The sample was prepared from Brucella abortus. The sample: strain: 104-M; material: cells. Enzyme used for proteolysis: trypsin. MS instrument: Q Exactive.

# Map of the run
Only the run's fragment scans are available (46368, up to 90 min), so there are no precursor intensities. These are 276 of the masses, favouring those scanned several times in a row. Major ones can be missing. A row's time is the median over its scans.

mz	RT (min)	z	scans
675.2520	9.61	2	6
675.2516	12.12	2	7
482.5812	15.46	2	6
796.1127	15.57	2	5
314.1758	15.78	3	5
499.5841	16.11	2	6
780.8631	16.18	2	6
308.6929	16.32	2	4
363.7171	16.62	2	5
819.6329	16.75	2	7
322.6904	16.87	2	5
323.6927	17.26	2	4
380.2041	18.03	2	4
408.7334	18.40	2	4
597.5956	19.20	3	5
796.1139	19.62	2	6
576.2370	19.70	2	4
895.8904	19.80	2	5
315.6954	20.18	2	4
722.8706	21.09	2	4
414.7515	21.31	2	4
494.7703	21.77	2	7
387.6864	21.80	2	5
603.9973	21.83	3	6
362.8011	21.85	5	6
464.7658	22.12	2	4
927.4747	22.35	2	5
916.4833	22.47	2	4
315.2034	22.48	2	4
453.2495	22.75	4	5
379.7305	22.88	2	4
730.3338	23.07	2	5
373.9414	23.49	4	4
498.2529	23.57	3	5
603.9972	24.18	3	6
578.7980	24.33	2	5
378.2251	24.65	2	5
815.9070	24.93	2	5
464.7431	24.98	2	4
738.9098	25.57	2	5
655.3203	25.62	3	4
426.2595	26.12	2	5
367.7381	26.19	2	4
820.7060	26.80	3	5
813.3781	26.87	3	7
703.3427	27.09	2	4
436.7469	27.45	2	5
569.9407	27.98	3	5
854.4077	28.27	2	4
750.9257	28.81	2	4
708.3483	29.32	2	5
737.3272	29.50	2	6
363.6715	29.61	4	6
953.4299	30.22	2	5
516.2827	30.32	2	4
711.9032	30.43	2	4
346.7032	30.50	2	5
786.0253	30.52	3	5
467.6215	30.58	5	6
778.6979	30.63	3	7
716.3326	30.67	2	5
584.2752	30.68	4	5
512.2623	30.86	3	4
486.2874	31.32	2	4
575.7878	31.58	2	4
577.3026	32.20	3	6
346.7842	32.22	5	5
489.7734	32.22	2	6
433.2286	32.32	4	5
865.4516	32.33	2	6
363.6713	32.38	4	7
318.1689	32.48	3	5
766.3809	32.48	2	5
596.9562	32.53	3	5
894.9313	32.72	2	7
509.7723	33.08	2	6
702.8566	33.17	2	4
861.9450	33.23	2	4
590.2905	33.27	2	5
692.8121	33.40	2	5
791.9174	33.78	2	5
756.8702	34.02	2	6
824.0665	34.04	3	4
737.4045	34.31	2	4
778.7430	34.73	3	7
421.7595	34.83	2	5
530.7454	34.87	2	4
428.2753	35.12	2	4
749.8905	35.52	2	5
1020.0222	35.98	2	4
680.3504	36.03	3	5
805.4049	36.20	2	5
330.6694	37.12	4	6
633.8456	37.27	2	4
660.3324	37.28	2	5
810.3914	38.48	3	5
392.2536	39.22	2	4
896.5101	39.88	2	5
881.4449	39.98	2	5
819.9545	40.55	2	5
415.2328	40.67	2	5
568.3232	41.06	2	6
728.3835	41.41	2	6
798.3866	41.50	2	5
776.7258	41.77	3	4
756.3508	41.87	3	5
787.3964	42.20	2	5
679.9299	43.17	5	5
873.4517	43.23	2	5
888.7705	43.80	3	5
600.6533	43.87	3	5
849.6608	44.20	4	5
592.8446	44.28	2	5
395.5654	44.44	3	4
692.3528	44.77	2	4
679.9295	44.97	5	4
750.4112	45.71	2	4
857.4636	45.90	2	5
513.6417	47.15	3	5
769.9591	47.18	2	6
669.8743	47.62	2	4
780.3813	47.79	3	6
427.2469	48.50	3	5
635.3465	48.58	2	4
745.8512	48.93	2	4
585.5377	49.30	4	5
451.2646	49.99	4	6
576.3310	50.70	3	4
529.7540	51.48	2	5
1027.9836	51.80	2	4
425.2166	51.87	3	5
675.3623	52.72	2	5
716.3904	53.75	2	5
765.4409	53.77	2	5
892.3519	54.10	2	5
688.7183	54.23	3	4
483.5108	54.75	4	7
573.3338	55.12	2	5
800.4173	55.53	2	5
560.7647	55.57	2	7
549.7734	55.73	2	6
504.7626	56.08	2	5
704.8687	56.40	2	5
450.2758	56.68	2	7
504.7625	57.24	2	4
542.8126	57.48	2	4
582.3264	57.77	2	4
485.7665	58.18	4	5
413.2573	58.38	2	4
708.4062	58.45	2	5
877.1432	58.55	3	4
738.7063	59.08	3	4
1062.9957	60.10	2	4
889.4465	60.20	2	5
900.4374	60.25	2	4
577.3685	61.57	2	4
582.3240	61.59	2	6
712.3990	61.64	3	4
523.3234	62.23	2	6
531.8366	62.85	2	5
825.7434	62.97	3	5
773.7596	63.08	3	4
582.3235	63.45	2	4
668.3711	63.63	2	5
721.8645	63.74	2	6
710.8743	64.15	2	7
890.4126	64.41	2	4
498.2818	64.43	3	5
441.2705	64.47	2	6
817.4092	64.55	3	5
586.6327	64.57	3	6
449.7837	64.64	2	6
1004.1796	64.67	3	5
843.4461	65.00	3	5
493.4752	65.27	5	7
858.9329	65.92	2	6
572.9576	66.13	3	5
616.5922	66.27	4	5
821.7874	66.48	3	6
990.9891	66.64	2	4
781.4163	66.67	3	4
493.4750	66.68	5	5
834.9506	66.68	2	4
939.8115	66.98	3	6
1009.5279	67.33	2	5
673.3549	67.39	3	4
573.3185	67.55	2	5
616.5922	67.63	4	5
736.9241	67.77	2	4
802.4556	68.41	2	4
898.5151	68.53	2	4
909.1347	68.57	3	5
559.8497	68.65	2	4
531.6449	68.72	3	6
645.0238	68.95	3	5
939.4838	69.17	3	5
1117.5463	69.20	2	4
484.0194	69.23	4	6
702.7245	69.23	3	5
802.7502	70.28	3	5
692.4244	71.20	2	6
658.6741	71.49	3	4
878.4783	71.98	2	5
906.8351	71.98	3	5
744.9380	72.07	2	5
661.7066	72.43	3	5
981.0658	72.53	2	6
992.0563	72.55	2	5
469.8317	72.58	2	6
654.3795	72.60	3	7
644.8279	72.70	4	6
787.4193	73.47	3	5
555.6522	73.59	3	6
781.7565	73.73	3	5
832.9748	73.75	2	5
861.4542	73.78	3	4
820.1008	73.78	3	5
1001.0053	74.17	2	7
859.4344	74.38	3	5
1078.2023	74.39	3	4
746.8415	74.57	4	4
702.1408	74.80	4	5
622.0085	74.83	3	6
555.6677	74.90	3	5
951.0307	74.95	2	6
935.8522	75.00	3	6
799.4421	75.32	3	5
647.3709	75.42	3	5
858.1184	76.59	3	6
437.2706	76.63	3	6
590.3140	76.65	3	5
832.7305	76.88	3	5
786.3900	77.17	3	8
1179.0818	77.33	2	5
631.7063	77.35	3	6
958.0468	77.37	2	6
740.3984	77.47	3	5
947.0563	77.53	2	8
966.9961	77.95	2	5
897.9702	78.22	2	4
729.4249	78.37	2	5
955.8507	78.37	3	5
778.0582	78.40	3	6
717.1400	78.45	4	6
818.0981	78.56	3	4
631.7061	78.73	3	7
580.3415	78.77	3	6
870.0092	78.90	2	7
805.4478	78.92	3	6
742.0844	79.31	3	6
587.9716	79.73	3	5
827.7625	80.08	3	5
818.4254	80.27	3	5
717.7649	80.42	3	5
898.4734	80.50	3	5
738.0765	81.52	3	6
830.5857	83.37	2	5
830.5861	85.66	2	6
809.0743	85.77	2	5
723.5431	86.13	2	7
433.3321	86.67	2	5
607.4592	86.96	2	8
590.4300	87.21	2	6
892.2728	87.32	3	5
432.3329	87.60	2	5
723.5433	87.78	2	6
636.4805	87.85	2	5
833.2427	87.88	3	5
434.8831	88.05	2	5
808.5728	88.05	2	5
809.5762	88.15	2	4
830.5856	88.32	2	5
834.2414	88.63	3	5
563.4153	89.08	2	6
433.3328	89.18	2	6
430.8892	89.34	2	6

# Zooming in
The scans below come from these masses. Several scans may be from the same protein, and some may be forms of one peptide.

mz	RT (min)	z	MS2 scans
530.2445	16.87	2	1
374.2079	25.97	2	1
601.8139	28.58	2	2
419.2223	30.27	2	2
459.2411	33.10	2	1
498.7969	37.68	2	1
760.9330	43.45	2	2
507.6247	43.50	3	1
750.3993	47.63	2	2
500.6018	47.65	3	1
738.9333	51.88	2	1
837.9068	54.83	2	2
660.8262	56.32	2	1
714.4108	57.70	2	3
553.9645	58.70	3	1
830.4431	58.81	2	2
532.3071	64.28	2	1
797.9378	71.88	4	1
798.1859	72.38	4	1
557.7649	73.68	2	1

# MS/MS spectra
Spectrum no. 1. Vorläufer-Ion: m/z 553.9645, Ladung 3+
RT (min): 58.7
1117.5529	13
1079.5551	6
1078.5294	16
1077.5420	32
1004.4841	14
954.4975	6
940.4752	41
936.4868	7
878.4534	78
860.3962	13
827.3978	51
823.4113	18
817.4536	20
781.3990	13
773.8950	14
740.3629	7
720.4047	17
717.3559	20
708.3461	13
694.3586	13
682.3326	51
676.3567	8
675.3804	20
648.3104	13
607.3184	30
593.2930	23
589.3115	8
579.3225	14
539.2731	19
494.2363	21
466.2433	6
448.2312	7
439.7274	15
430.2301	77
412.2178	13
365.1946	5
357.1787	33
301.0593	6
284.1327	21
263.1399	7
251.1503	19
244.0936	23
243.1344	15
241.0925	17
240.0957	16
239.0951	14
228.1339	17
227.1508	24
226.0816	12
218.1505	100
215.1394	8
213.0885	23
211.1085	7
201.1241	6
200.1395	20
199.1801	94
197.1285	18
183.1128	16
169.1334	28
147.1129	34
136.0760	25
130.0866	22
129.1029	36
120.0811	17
Likeliest peptide: ILENIHLSFYPDAK
Match probability: 99%
Source protein: Energy-dependent translational throttle protein EttA (ettA, Q57C54)
Fragment ions: imm. F 120.0811 | y1-H2O+ 129.1029 | y1-NH3+ 130.0866 | imm. Y 136.0760 | y1+ 147.1129 | a2+ 199.1801 | y2-H2O+ 200.1395 | y2-NH3+ 201.1241 | internal-PD 213.0885 | internal-LE-CO 215.1394 | y2+ 218.1505 | internal-EN-H2O 226.0816 | internal-LE 243.1344 | internal-EN 244.0936 | internal-IH 251.1503 | internal-LEN 357.1787 | internal-NIH 365.1946 | y4-H2O+ 412.2178 | y4+ 430.2301 | internal-ENIH 494.2363 | y9++ 539.2731 | y5+ 593.2930 | b10-NH3++ 607.3184 | y12-H2O++ 708.3461 | y12++ 717.3559 | b6+ 720.4047 | y6+ 740.3629 | y13++ 773.8950 | y7+ 827.3978 | y8+ 940.4752 | y9+ 1077.5420
Probably mixed in: INPVSFWSR, charge 2, m/z 553.29; its peaks: b2+ 228.1339 | y3+ 448.2312 | y5+ 682.3326 | y6+ 781.3990 | y7+ 878.4534

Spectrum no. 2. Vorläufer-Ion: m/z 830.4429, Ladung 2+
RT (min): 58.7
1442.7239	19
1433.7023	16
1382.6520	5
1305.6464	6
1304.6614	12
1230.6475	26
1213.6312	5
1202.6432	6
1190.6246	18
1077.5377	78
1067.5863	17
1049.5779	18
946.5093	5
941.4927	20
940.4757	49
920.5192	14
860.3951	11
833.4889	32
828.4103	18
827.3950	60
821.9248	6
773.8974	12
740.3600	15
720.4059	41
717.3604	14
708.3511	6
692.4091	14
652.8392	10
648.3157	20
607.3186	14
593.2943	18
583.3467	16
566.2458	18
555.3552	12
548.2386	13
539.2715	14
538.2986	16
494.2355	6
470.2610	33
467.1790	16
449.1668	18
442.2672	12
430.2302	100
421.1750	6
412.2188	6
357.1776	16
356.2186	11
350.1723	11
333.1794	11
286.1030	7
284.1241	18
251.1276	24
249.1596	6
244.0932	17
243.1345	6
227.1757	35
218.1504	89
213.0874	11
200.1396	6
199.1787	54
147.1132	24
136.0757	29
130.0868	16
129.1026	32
The same neutral mass as scan 1, in a different charge state and at about the same time. Shared peaks include that scan's y5+, y6+, y7+, y8+, y9+, y9++, y12++ and y13++.
Likeliest peptide: ILENIHLSFYPDAK
Match probability: 99%
Source protein: Energy-dependent translational throttle protein EttA (ettA, Q57C54)
Fragment ions: y1-H2O+ 129.1026 | y1-NH3+ 130.0868 | imm. Y 136.0757 | y1+ 147.1132 | a2+ 199.1787 | y2-H2O+ 200.1396 | internal-PD 213.0874 | y2+ 218.1504 | b2+ 227.1757 | internal-LE 243.1345 | internal-EN 244.0932 | internal-PDA 284.1241 | y3+ 333.1794 | b3+ 356.2186 | internal-LEN 357.1776 | y4-H2O+ 412.2188 | y4+ 430.2302 | a4+ 442.2672 | b4+ 470.2610 | internal-ENIH 494.2355 | y9++ 539.2715 | b5+ 583.3467 | y5+ 593.2943 | b10-NH3++ 607.3186 | y11++ 652.8392 | a6+ 692.4091 | y12-H2O++ 708.3511 | y12++ 717.3604 | b6+ 720.4059 | y6+ 740.3600 | y13++ 773.8974 | p-NH3++ 821.9248 | y7+ 827.3950 | b7+ 833.4889 | b8+ 920.5192 | y8+ 940.4757 | b9-H2O+ 1049.5779 | b9+ 1067.5863 | y9+ 1077.5377 | y10+ 1190.6246 | b10-NH3+ 1213.6312 | b10+ 1230.6475 | y11+ 1304.6614 | y12+ 1433.7023 | b12+ 1442.7239

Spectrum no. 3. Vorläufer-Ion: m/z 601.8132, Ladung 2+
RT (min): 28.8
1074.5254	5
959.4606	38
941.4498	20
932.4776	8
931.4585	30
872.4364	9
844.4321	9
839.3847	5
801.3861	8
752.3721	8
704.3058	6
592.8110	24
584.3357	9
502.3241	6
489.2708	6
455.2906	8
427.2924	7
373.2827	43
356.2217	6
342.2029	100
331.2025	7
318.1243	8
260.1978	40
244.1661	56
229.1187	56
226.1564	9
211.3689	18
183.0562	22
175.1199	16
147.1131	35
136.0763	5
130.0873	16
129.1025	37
Likeliest peptide: EREWISASPK
Match probability: 99%
Source protein: Energy-dependent translational throttle protein EttA (ettA, Q57C54)
Fragment ions: y1-H2O+ 129.1025 | y1-NH3+ 130.0873 | y1+ 147.1131 | y2-H2O+ 226.1564 | y2+ 244.1661 | y3+ 331.2025 | y5+ 489.2708 | y6-H2O+ 584.3357 | p-H2O++ 592.8110 | b6+ 801.3861 | a7+ 844.4321 | b7+ 872.4364 | b8-H2O+ 941.4498 | b8+ 959.4606

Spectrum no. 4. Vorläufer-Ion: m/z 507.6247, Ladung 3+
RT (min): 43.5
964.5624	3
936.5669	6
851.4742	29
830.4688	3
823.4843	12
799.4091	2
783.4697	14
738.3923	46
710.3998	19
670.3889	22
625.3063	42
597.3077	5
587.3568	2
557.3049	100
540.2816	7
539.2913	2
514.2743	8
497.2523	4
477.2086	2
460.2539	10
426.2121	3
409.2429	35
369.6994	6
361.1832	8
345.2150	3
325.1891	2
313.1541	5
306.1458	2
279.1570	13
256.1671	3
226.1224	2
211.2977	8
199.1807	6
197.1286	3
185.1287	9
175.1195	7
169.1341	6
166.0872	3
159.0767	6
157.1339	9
Likeliest peptide: RPGDAQIIIPVGER
Match probability: 99%
Source protein: Energy-dependent translational throttle protein EttA (ettA, Q57C54)
Fragment ions: internal-PV-CO 169.1341 | y1+ 175.1195 | internal-PV 197.1286 | y5++ 279.1570 | b6++ 313.1541 | y3+ 361.1832 | b7++ 369.6994 | b4+ 426.2121 | y4+ 460.2539 | b5+ 497.2523 | y5-H2O+ 539.2913 | y5-NH3+ 540.2816 | y5+ 557.3049 | a6+ 597.3077 | b6+ 625.3063 | y6+ 670.3889 | a7+ 710.3998 | b7+ 738.3923 | y7+ 783.4697 | a8+ 823.4843 | b8+ 851.4742 | a9+ 936.5669 | b9+ 964.5624

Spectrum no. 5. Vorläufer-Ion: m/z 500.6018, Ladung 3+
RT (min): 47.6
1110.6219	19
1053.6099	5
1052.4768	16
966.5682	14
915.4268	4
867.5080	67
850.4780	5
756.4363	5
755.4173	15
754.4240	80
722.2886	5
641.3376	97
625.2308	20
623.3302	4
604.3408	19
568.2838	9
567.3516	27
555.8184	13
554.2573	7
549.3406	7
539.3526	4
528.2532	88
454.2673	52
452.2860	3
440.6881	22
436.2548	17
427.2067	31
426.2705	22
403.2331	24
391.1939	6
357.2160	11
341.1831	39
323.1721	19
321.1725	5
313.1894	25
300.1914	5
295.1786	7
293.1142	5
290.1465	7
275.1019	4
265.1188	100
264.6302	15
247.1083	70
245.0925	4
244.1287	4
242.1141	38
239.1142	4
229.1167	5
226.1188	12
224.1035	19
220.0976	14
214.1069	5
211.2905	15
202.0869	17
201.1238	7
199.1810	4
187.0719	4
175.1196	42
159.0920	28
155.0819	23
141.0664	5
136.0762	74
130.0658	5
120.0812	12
Likeliest peptide: EYPGSVLIITHDR
Match probability: 99%
Source protein: Energy-dependent translational throttle protein EttA (ettA, Q57C54)
Fragment ions: imm. Y 136.0762 | internal-PG 155.0819 | y1+ 175.1196 | y3++ 214.1069 | internal-PGS-H2O 224.1035 | internal-GSV-H2O 226.1188 | internal-TH 239.1142 | internal-PGS 242.1141 | internal-GSV 244.1287 | y4++ 264.6302 | a2+ 265.1188 | b2-H2O+ 275.1019 | y2+ 290.1465 | b2+ 293.1142 | internal-SVL 300.1914 | y5++ 321.1725 | internal-PGSV 341.1831 | internal-GSVL 357.2160 | y11+++ 403.2331 | y3+ 427.2067 | internal-PGSVL 454.2673 | y4+ 528.2532 | y10++ 555.8184 | internal-PGSVLI 567.3516 | y11++ 604.3408 | y5-H2O+ 623.3302 | y5+ 641.3376 | y6+ 754.4240 | y7-NH3+ 850.4780 | y7+ 867.5080 | y8+ 966.5682 | y9+ 1053.6099 | y10+ 1110.6219

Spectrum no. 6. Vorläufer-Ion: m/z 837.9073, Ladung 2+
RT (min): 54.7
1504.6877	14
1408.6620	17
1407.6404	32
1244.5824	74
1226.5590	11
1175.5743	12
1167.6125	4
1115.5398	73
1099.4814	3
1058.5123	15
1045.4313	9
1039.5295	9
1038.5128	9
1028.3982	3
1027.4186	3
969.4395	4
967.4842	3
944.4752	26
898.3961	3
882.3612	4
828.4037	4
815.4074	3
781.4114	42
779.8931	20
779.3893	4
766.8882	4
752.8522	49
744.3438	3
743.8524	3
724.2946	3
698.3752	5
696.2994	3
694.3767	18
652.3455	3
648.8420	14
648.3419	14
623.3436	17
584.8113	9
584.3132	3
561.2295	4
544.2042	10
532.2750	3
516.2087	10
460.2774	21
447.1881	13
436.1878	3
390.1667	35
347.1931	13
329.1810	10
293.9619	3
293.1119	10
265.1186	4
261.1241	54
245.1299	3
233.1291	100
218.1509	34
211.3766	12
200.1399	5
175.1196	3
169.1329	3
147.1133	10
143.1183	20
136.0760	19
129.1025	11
Likeliest peptide: GIPYEGNYSAYLEAK
Match probability: 99%
Source protein: Energy-dependent translational throttle protein EttA (ettA, Q57C54)
Fragment ions: y1-H2O+ 129.1025 | imm. Y 136.0760 | a2+ 143.1183 | y1+ 147.1133 | y2-H2O+ 200.1399 | y2+ 218.1509 | internal-PY-CO 233.1291 | internal-PY 261.1241 | internal-YE-CO 265.1186 | internal-YE 293.1119 | y3-H2O+ 329.1810 | y3+ 347.1931 | internal-PYE 390.1667 | internal-PYEG 447.1881 | y4+ 460.2774 | internal-PYEGN 561.2295 | y5+ 623.3436 | y6+ 694.3767 | internal-PYEGNY 724.2946 | y13-H2O++ 743.8524 | y13-NH3++ 744.3438 | y13++ 752.8522 | y7+ 781.4114 | y8+ 944.4752 | y9+ 1058.5123 | y10+ 1115.5398 | y11+ 1244.5824 | y12+ 1407.6404 | y13+ 1504.6877

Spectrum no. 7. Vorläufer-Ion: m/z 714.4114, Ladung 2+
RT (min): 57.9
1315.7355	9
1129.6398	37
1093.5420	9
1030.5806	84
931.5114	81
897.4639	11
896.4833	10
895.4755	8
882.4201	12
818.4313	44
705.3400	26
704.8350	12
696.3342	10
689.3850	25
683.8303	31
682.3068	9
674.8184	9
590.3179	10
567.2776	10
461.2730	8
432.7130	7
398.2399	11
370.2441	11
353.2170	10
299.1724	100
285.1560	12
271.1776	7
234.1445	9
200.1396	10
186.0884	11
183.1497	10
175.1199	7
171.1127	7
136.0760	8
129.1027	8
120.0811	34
Likeliest peptide: LGQVVIEVENLSK
Match probability: 99%
Source protein: Energy-dependent translational throttle protein EttA (ettA, Q57C54)
Fragment ions: y1-H2O+ 129.1027 | b2+ 171.1127 | internal-GQ 186.0884 | y2+ 234.1445 | a3+ 271.1776 | internal-GQV 285.1560 | b3+ 299.1724 | a4+ 370.2441 | b4+ 398.2399 | y4+ 461.2730 | y5+ 590.3179 | y6+ 689.3850 | y7+ 818.4313 | y8+ 931.5114 | y9+ 1030.5806 | y10+ 1129.6398

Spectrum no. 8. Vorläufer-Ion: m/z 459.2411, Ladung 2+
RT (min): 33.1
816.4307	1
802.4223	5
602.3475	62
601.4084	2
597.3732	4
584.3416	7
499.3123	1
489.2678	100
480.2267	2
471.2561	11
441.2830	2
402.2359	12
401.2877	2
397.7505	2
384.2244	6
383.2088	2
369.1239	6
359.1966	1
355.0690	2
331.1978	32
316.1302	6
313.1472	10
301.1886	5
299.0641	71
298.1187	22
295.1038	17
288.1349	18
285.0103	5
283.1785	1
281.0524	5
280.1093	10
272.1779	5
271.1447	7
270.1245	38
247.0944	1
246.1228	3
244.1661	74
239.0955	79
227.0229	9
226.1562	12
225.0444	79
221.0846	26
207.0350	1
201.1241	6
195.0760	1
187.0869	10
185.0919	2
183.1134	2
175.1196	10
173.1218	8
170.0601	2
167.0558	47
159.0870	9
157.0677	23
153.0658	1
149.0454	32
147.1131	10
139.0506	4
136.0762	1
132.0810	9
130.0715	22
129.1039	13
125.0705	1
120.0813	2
Compared with scan 3, this peptide measures about 285.14 Da lighter. The peaks in common include that scan's y1+, y2+, y3+ and y5+.
Likeliest peptide: EWISASPK
Match probability: 99%
Source protein: Energy-dependent translational throttle protein EttA (ettA, Q57C54)
Fragment ions: y1-H2O+ 129.1039 | y1+ 147.1131 | y2-H2O+ 226.1562 | y2+ 244.1661 | a2+ 288.1349 | b2-H2O+ 298.1187 | b2+ 316.1302 | y3+ 331.1978 | y4-H2O+ 384.2244 | y4+ 402.2359 | y5-H2O+ 471.2561 | y5+ 489.2678 | y6-H2O+ 584.3416 | y6+ 602.3475

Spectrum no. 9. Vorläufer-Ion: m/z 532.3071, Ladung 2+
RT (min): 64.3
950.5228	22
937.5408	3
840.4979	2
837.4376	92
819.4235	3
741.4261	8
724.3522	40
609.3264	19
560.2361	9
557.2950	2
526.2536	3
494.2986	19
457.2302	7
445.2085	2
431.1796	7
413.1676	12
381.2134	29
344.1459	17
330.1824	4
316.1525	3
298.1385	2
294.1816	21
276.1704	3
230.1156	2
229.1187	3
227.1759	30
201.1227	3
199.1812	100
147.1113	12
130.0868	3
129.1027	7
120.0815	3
Likeliest peptide: LLIDDLSFK
Match probability: 99%
Source protein: Energy-dependent translational throttle protein EttA (ettA, Q57C54)
Fragment ions: imm. F 120.0815 | y1-H2O+ 129.1027 | y1-NH3+ 130.0868 | y1+ 147.1113 | a2+ 199.1812 | internal-LS 201.1227 | b2+ 227.1759 | internal-ID 229.1187 | y2-H2O+ 276.1704 | y2+ 294.1816 | internal-DLS-H2O 298.1385 | internal-DLS 316.1525 | internal-IDD 344.1459 | y3+ 381.2134 | internal-DDLS 431.1796 | internal-LIDD 457.2302 | y4+ 494.2986 | y5+ 609.3264 | y6+ 724.3522 | y7-H2O+ 819.4235 | y7+ 837.4376 | y8+ 950.5228
Probably mixed in: TGAIVDVPVGPELLGR, charge 3, m/z 531.64; its peaks: b3+ 230.1156 | b6+ 557.2950 | y7+ 741.4261 | y8+ 840.4979

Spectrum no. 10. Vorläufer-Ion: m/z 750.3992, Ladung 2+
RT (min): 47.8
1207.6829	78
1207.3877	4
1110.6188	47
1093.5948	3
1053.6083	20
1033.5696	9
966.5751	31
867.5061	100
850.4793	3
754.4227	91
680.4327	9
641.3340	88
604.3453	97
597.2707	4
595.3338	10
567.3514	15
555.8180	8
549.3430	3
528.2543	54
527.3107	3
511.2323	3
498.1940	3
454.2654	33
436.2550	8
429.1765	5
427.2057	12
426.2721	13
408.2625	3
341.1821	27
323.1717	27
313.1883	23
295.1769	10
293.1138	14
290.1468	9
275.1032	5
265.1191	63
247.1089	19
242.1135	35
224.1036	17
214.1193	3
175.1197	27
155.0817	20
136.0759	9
Same neutral mass as scan 5, in a different charge state and at about the same time. Recurring here: that scan's y4+, y5+, y6+, y7+, y8+, y9+, y10++ and y11++.
Likeliest peptide: EYPGSVLIITHDR
Match probability: 99%
Source protein: Energy-dependent translational throttle protein EttA (ettA, Q57C54)
Fragment ions: imm. Y 136.0759 | internal-PG 155.0817 | y1+ 175.1197 | internal-PGS-H2O 224.1036 | internal-PGS 242.1135 | a2+ 265.1191 | b2-H2O+ 275.1032 | y2+ 290.1468 | b2+ 293.1138 | internal-PGSV 341.1821 | y3+ 427.2057 | b4-H2O+ 429.1765 | internal-PGSVL 454.2654 | y4-NH3+ 511.2323 | y9++ 527.3107 | y4+ 528.2543 | y10++ 555.8180 | internal-PGSVLI 567.3514 | y11-H2O++ 595.3338 | y11++ 604.3453 | y5+ 641.3340 | y6+ 754.4227 | y7-NH3+ 850.4793 | y7+ 867.5061 | y8+ 966.5751 | y9+ 1053.6083 | y10-NH3+ 1093.5948 | y11+ 1207.6829

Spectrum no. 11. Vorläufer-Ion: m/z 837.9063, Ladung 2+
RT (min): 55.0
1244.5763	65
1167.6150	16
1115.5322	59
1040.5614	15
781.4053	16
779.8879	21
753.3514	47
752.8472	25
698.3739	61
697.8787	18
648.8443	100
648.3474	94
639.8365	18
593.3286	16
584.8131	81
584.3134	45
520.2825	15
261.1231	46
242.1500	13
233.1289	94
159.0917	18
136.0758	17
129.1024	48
The same precursor as scan 6 and at about the same time. Shared peaks include that scan's y7+, y10+, y11+ and y13++.
Likeliest peptide: GIPYEGNYSAYLEAK
Match probability: 90%
Source protein: Energy-dependent translational throttle protein EttA (ettA, Q57C54)
Fragment ions: y1-H2O+ 129.1024 | imm. Y 136.0758 | y13++ 752.8472 | y7+ 781.4053 | y10+ 1115.5322 | y11+ 1244.5763

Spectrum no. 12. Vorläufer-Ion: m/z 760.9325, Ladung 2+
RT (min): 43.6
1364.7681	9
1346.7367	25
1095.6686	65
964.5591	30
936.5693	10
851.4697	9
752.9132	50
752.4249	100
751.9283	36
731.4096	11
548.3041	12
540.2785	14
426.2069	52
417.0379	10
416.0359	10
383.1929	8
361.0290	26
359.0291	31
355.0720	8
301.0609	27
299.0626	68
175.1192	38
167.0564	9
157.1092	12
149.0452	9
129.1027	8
Same neutral mass as scan 4, in a different charge state and at about the same time. Recurring here: scan 4's b4+, b8+, b9+ and y1+.
Likeliest peptide: RPGDAQIIIPVGER
Match probability: 90%
Source protein: Energy-dependent translational throttle protein EttA (ettA, Q57C54)
Fragment ions: y1-H2O+ 157.1092 | y1+ 175.1192 | internal-PVGE 383.1929 | b4+ 426.2069 | y5-NH3+ 540.2785 | p-H2O++ 751.9283 | p-NH3++ 752.4249 | b8+ 851.4697 | a9+ 936.5693 | b9+ 964.5591 | y10+ 1095.6686 | b13+ 1346.7367 | y13+ 1364.7681

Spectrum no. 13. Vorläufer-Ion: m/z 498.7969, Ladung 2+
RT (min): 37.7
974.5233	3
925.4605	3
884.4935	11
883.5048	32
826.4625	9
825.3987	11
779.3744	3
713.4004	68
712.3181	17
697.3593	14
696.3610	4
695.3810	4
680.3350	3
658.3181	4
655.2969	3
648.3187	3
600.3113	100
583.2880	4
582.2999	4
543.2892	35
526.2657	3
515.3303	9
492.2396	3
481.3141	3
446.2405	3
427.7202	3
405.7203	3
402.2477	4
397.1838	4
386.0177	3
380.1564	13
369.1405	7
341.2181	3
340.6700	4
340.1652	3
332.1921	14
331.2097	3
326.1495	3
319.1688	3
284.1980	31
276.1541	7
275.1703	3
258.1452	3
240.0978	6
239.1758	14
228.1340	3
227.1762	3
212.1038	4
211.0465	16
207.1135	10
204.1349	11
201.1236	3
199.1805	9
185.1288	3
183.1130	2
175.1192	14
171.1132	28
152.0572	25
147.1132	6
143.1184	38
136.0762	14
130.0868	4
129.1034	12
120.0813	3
Likeliest peptide: IGILGPNGAGK
Match probability: 95%
Source protein: Energy-dependent translational throttle protein EttA (ettA, Q57C54)
Fragment ions: y1-H2O+ 129.1034 | y1-NH3+ 130.0868 | a2+ 143.1184 | y1+ 147.1132 | b2+ 171.1132 | internal-IL-CO 199.1805 | y2+ 204.1349 | internal-PN 212.1038 | internal-IL 227.1762 | y3-NH3+ 258.1452 | y3+ 275.1703 | b3+ 284.1980 | internal-GPNG 326.1495 | y4+ 332.1921 | internal-PNGA 340.1652 | internal-GILG 341.2181 | internal-PNGAG 397.1838 | y5+ 446.2405 | y6-NH3+ 526.2657 | y6+ 543.2892 | y7-NH3+ 583.2880 | y7+ 600.3113 | y8-NH3+ 696.3610 | y8+ 713.4004 | y10+ 883.5048

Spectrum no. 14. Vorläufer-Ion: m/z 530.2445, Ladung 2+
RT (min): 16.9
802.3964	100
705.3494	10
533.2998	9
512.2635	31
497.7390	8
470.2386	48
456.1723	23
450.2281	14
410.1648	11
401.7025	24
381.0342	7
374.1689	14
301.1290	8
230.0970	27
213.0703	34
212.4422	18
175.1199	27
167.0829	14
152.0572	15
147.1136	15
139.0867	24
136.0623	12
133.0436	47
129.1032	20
Likeliest peptide: C(+57.02)PPGDADVTK
Match probability: 99%
Source protein: Energy-dependent translational throttle protein EttA (ettA, Q57C54)
Fragment ions: y1-H2O+ 129.1032 | a1+ 133.0436 | y1+ 147.1136 | a2+ 230.0970 | y8++ 401.7025 | y9++ 450.2281 | internal-PGDAD 456.1723 | y5+ 533.2998 | y7+ 705.3494 | y8+ 802.3964

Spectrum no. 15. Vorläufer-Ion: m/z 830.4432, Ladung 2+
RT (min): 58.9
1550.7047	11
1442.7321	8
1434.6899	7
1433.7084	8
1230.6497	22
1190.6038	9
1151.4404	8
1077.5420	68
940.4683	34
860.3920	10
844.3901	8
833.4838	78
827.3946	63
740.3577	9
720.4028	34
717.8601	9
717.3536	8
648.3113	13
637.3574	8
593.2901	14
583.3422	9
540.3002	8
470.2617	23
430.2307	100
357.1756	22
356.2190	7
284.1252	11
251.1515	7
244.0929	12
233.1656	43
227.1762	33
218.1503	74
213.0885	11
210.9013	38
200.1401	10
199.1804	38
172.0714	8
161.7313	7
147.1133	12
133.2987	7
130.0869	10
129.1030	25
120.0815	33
The same neutral mass as scan 1, in a different charge state and at about the same time. Recurring here: that scan's y2+, y4+, y5+, y6+, y7+, y8+, y9+ and y12++.
Likeliest peptide: ILENIHLSFYPDAK
Match probability: 99%
Source protein: Energy-dependent translational throttle protein EttA (ettA, Q57C54)
Fragment ions: imm. F 120.0815 | y1-H2O+ 129.1030 | y1-NH3+ 130.0869 | y1+ 147.1133 | a2+ 199.1804 | y2-H2O+ 200.1401 | internal-PD 213.0885 | y2+ 218.1503 | b2+ 227.1762 | internal-EN 244.0929 | internal-IH 251.1515 | internal-PDA 284.1252 | b3+ 356.2190 | internal-LEN 357.1756 | y4+ 430.2307 | b4+ 470.2617 | b5+ 583.3422 | y5+ 593.2901 | y12++ 717.3536 | y12++ M+1 717.8601 | b6+ 720.4028 | y6+ 740.3577 | y7+ 827.3946 | b7+ 833.4838 | y8+ 940.4683 | y9+ 1077.5420 | y10+ 1190.6038 | b10+ 1230.6497 | y12+ 1433.7084 | b12+ 1442.7321

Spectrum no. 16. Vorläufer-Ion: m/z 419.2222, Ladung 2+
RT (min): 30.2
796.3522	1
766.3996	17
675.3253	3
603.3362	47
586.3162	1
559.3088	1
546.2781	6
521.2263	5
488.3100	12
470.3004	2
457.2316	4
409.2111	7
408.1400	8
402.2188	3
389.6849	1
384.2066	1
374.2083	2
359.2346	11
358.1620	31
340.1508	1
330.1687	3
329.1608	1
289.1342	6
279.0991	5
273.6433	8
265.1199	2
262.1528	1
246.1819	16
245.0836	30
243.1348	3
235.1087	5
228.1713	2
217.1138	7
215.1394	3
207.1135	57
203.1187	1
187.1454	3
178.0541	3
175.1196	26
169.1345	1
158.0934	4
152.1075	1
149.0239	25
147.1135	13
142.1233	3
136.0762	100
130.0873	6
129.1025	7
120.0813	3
Likeliest peptide: AYDELVK
Match probability: 99%
Source protein: Energy-dependent translational throttle protein EttA (ettA, Q57C54)
Fragment ions: y1-H2O+ 129.1025 | y1-NH3+ 130.0873 | imm. Y 136.0762 | y1+ 147.1135 | a2+ 207.1135 | internal-EL-CO 215.1394 | y2-H2O+ 228.1713 | b2+ 235.1087 | internal-EL 243.1348 | y2+ 246.1819 | internal-YD 279.0991 | internal-DEL-H2O 340.1508 | internal-DEL 358.1620 | internal-YDE 408.1400 | internal-DELV 457.2316 | y4-H2O+ 470.3004 | y4+ 488.3100 | internal-YDEL 521.2263 | y5-NH3+ 586.3162 | y5+ 603.3362 | y6+ 766.3996

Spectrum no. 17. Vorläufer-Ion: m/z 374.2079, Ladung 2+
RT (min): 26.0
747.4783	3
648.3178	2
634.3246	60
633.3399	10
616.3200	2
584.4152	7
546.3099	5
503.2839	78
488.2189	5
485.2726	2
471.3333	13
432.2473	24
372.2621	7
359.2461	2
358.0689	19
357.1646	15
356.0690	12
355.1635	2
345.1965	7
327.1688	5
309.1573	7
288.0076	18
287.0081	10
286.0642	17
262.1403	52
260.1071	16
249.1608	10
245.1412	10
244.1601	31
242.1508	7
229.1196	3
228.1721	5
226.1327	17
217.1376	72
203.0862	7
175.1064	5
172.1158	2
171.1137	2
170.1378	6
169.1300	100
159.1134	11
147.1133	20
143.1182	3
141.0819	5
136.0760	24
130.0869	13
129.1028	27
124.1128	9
Likeliest peptide: IMAGLDK
Match probability: 99%
Source protein: Energy-dependent translational throttle protein EttA (ettA, Q57C54)
Fragment ions: y1-H2O+ 129.1028 | y1-NH3+ 130.0869 | internal-GL-CO 143.1182 | y1+ 147.1133 | internal-GL 171.1137 | internal-MA 203.0862 | a2+ 217.1376 | internal-LD 229.1196 | internal-AGL 242.1508 | internal-MAG 260.1071 | y2+ 262.1403 | y4+ 432.2473 | y5-H2O+ 485.2726 | y5+ 503.2839 | y6-H2O+ 616.3200 | y6+ 634.3246

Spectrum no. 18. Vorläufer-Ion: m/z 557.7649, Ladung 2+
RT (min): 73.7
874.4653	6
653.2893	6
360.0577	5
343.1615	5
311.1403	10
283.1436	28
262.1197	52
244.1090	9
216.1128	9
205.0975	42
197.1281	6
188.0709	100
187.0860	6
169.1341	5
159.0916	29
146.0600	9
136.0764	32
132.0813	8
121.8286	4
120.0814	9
Likeliest peptide: YFLDNVTGW
Match probability: 99%
Source protein: Energy-dependent translational throttle protein EttA (ettA, Q57C54)
Fragment ions: imm. F 120.0814 | imm. Y 136.0764 | imm. W 159.0916 | y1-H2O+ 187.0860 | y1+ 205.0975 | y2-H2O+ 244.1090 | y2+ 262.1197 | a2+ 283.1436 | b2+ 311.1403 | internal-LDN 343.1615 | b5+ 653.2893

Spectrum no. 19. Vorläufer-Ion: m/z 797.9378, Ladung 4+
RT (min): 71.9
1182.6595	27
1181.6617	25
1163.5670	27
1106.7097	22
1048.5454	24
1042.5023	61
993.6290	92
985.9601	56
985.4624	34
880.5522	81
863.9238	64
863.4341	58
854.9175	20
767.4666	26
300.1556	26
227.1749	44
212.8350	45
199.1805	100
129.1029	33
Likeliest peptide: ILLSKPDLLLLDEPTNHLDAETTAWLEK
Match probability: 90%
Source protein: Energy-dependent translational throttle protein EttA (ettA, Q57C54)
Fragment ions: y1-H2O+ 129.1029 | a2+ 199.1805 | b2+ 227.1749 | internal-LDA 300.1556 | b7+ 767.4666 | y15-NH3++ 854.9175 | y15++ 863.4341 | b8+ 880.5522 | y17++ 985.4624 | y17++ M+1 985.9601 | b9+ 993.6290 | y9+ 1048.5454 | b10+ 1106.7097 | y10+ 1163.5670

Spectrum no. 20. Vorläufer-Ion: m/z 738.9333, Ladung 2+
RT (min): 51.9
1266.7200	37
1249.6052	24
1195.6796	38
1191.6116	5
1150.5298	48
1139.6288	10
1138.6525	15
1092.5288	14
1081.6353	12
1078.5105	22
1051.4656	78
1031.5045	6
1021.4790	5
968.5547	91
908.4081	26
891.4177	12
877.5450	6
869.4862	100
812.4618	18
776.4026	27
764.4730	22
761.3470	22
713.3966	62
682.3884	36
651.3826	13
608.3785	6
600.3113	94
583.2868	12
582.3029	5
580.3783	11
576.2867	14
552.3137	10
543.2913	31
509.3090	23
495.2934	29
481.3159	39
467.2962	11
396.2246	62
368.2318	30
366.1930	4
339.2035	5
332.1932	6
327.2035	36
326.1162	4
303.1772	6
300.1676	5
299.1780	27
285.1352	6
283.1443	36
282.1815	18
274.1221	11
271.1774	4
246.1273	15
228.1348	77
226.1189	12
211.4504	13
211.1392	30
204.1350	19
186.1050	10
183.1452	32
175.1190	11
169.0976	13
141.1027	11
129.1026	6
Likeliest peptide: LPAGGIVGVIGPNGAGK
Match probability: 99%
Source protein: Energy-dependent translational throttle protein EttA (ettA, Q57C54)
Fragment ions: y1-H2O+ 129.1026 | internal-PA-CO 141.1027 | internal-PA 169.0976 | y2+ 204.1350 | internal-PAG 226.1189 | internal-GGI 228.1348 | b3+ 282.1815 | internal-GGIV 327.2035 | y4+ 332.1932 | b4+ 339.2035 | a5+ 368.2318 | b5+ 396.2246 | a6+ 481.3159 | internal-PAGGIV 495.2934 | b6+ 509.3090 | y6+ 543.2913 | y7-NH3+ 583.2868 | y7+ 600.3113 | b7+ 608.3785 | y16++ 682.3884 | y8+ 713.3966 | b9+ 764.4730 | y9+ 812.4618 | y10+ 869.4862 | b10+ 877.5450 | y11+ 968.5547 | y12+ 1081.6353 | y13+ 1138.6525 | y14+ 1195.6796 | y15+ 1266.7200

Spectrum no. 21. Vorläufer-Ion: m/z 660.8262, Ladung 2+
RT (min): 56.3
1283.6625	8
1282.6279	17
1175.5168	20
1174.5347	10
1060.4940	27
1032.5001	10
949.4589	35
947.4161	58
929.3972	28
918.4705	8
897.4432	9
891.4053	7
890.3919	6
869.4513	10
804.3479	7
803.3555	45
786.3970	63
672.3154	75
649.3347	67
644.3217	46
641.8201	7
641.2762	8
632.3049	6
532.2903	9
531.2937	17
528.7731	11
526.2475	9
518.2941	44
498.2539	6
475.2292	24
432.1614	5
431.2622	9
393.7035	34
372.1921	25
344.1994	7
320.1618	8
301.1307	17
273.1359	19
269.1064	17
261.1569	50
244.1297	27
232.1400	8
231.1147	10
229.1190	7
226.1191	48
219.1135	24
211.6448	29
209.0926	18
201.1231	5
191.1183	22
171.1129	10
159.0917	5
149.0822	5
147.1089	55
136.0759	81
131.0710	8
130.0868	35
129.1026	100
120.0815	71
Likeliest peptide: (-17.03)-QFIYHMSGLNK
Match probability: 99%
Source protein: Energy-dependent translational throttle protein EttA (ettA, Q57C54)
Fragment ions: imm. F 120.0815 | y1-H2O+ 129.1026 | y1-NH3+ 130.0868 | imm. Y 136.0759 | internal-GL 171.1129 | a2+ 231.1147 | y2-NH3+ 244.1297 | y2+ 261.1569 | internal-HM 269.1064 | internal-YH-CO 273.1359 | internal-YH 301.1307 | a3+ 344.1994 | b3+ 372.1921 | y7++ 393.7035 | y4+ 431.2622 | y8++ 475.2292 | y5+ 518.2941 | y6-NH3+ 632.3049 | a5+ 644.3217 | y6+ 649.3347 | b5+ 672.3154 | y7+ 786.3970 | b6+ 803.3555 | b7+ 890.3919 | b8-H2O+ 929.3972 | b8+ 947.4161 | y8+ 949.4589 | a9+ 1032.5001 | b9+ 1060.4940 | b10+ 1174.5347

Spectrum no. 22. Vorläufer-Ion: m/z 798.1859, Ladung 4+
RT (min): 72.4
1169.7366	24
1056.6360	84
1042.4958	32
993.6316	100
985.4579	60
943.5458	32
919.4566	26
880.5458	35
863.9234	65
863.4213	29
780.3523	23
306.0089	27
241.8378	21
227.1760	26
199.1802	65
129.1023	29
Likeliest peptide: ILLSKPDLLLLDEPTNHLDAETTAWLEK picked at isotope +1
Match probability: 60%
Source protein: Energy-dependent translational throttle protein EttA (ettA, Q57C54), if the peptide is right
Fragment ions: y1-H2O+ 129.1023 | a2+ 199.1802 | b2+ 227.1760 | y15++ 863.4213 | y15++ M+1 863.9234 | b8+ 880.5458 | y17++ 985.4579 | b9+ 993.6316

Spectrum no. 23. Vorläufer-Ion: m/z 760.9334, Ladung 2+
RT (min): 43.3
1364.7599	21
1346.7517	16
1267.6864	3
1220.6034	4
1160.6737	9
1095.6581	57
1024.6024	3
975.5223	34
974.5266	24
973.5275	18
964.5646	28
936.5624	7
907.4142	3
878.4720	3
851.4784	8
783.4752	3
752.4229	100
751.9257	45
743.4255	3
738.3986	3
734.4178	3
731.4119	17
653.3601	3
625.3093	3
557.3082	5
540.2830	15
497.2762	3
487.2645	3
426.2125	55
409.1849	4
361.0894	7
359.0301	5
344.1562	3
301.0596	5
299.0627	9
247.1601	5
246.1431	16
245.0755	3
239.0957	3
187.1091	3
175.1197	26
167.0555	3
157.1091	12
The same neutral mass as scan 4, at another charge and at about the same time. Recurring here: scan 4's b4+, b6+, b7+, b8+, b9+, y1+, y5+ and y7+.
Likeliest peptide: RPGDAQIIIPVGER
Match probability: 99%
Source protein: Energy-dependent translational throttle protein EttA (ettA, Q57C54)
Fragment ions: y1-H2O+ 157.1091 | y1+ 175.1197 | y3-NH3+ 344.1562 | b4-NH3+ 409.1849 | b4+ 426.2125 | y5-NH3+ 540.2830 | y5+ 557.3082 | b6+ 625.3093 | y6-NH3+ 653.3601 | b7+ 738.3986 | p-H2O++ 751.9257 | p-NH3++ 752.4229 | y7+ 783.4752 | b8+ 851.4784 | a9+ 936.5624 | b9+ 964.5646 | y10+ 1095.6581 | b11+ 1160.6737 | b13+ 1346.7517 | y13+ 1364.7599

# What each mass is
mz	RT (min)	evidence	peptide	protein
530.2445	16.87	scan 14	C(+57.02)PPGDADVTK	ettA
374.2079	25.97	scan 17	IMAGLDK	ettA
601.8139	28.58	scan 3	EREWISASPK	ettA
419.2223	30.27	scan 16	AYDELVK	ettA
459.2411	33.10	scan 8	EWISASPK	ettA
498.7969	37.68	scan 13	IGILGPNGAGK	ettA
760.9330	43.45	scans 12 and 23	RPGDAQIIIPVGER	ettA
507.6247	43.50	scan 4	RPGDAQIIIPVGER	ettA
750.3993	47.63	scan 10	EYPGSVLIITHDR	ettA
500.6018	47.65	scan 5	EYPGSVLIITHDR	ettA
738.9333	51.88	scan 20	LPAGGIVGVIGPNGAGK	ettA
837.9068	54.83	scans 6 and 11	GIPYEGNYSAYLEAK	ettA
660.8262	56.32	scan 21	(-17.03)-QFIYHMSGLNK	ettA
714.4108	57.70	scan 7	LGQVVIEVENLSK	ettA
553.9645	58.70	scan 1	ILENIHLSFYPDAK	ettA
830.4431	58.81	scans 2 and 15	ILENIHLSFYPDAK	ettA
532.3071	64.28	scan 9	LLIDDLSFK	ettA
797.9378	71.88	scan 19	ILLSKPDLLLLDEPTNHLDAETTAWLEK	ettA
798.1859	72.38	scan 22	ILLSKPDLLLLDEPTNHLDAETTAWLEK picked at isotope +1 (uncertain)	ettA, if the peptide is right
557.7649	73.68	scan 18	YFLDNVTGW	ettA

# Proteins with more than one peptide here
- Scans 1, 2, 3, 4, 5, 6, 7, 8, 9, 10, 11, 12, 13, 14, 15, 16, 17, 18, 19, 20, 21 and 23: 16 peptides of Energy-dependent translational throttle protein EttA (ettA, Q57C54). These scans cover residues 4-14, 21-45, 51-57, 147-156, 170-197, 201-222, 231-245, 266-275, 287-293, 299-325 and 331-356 of its 549 residues. Scan 22 may belong here too.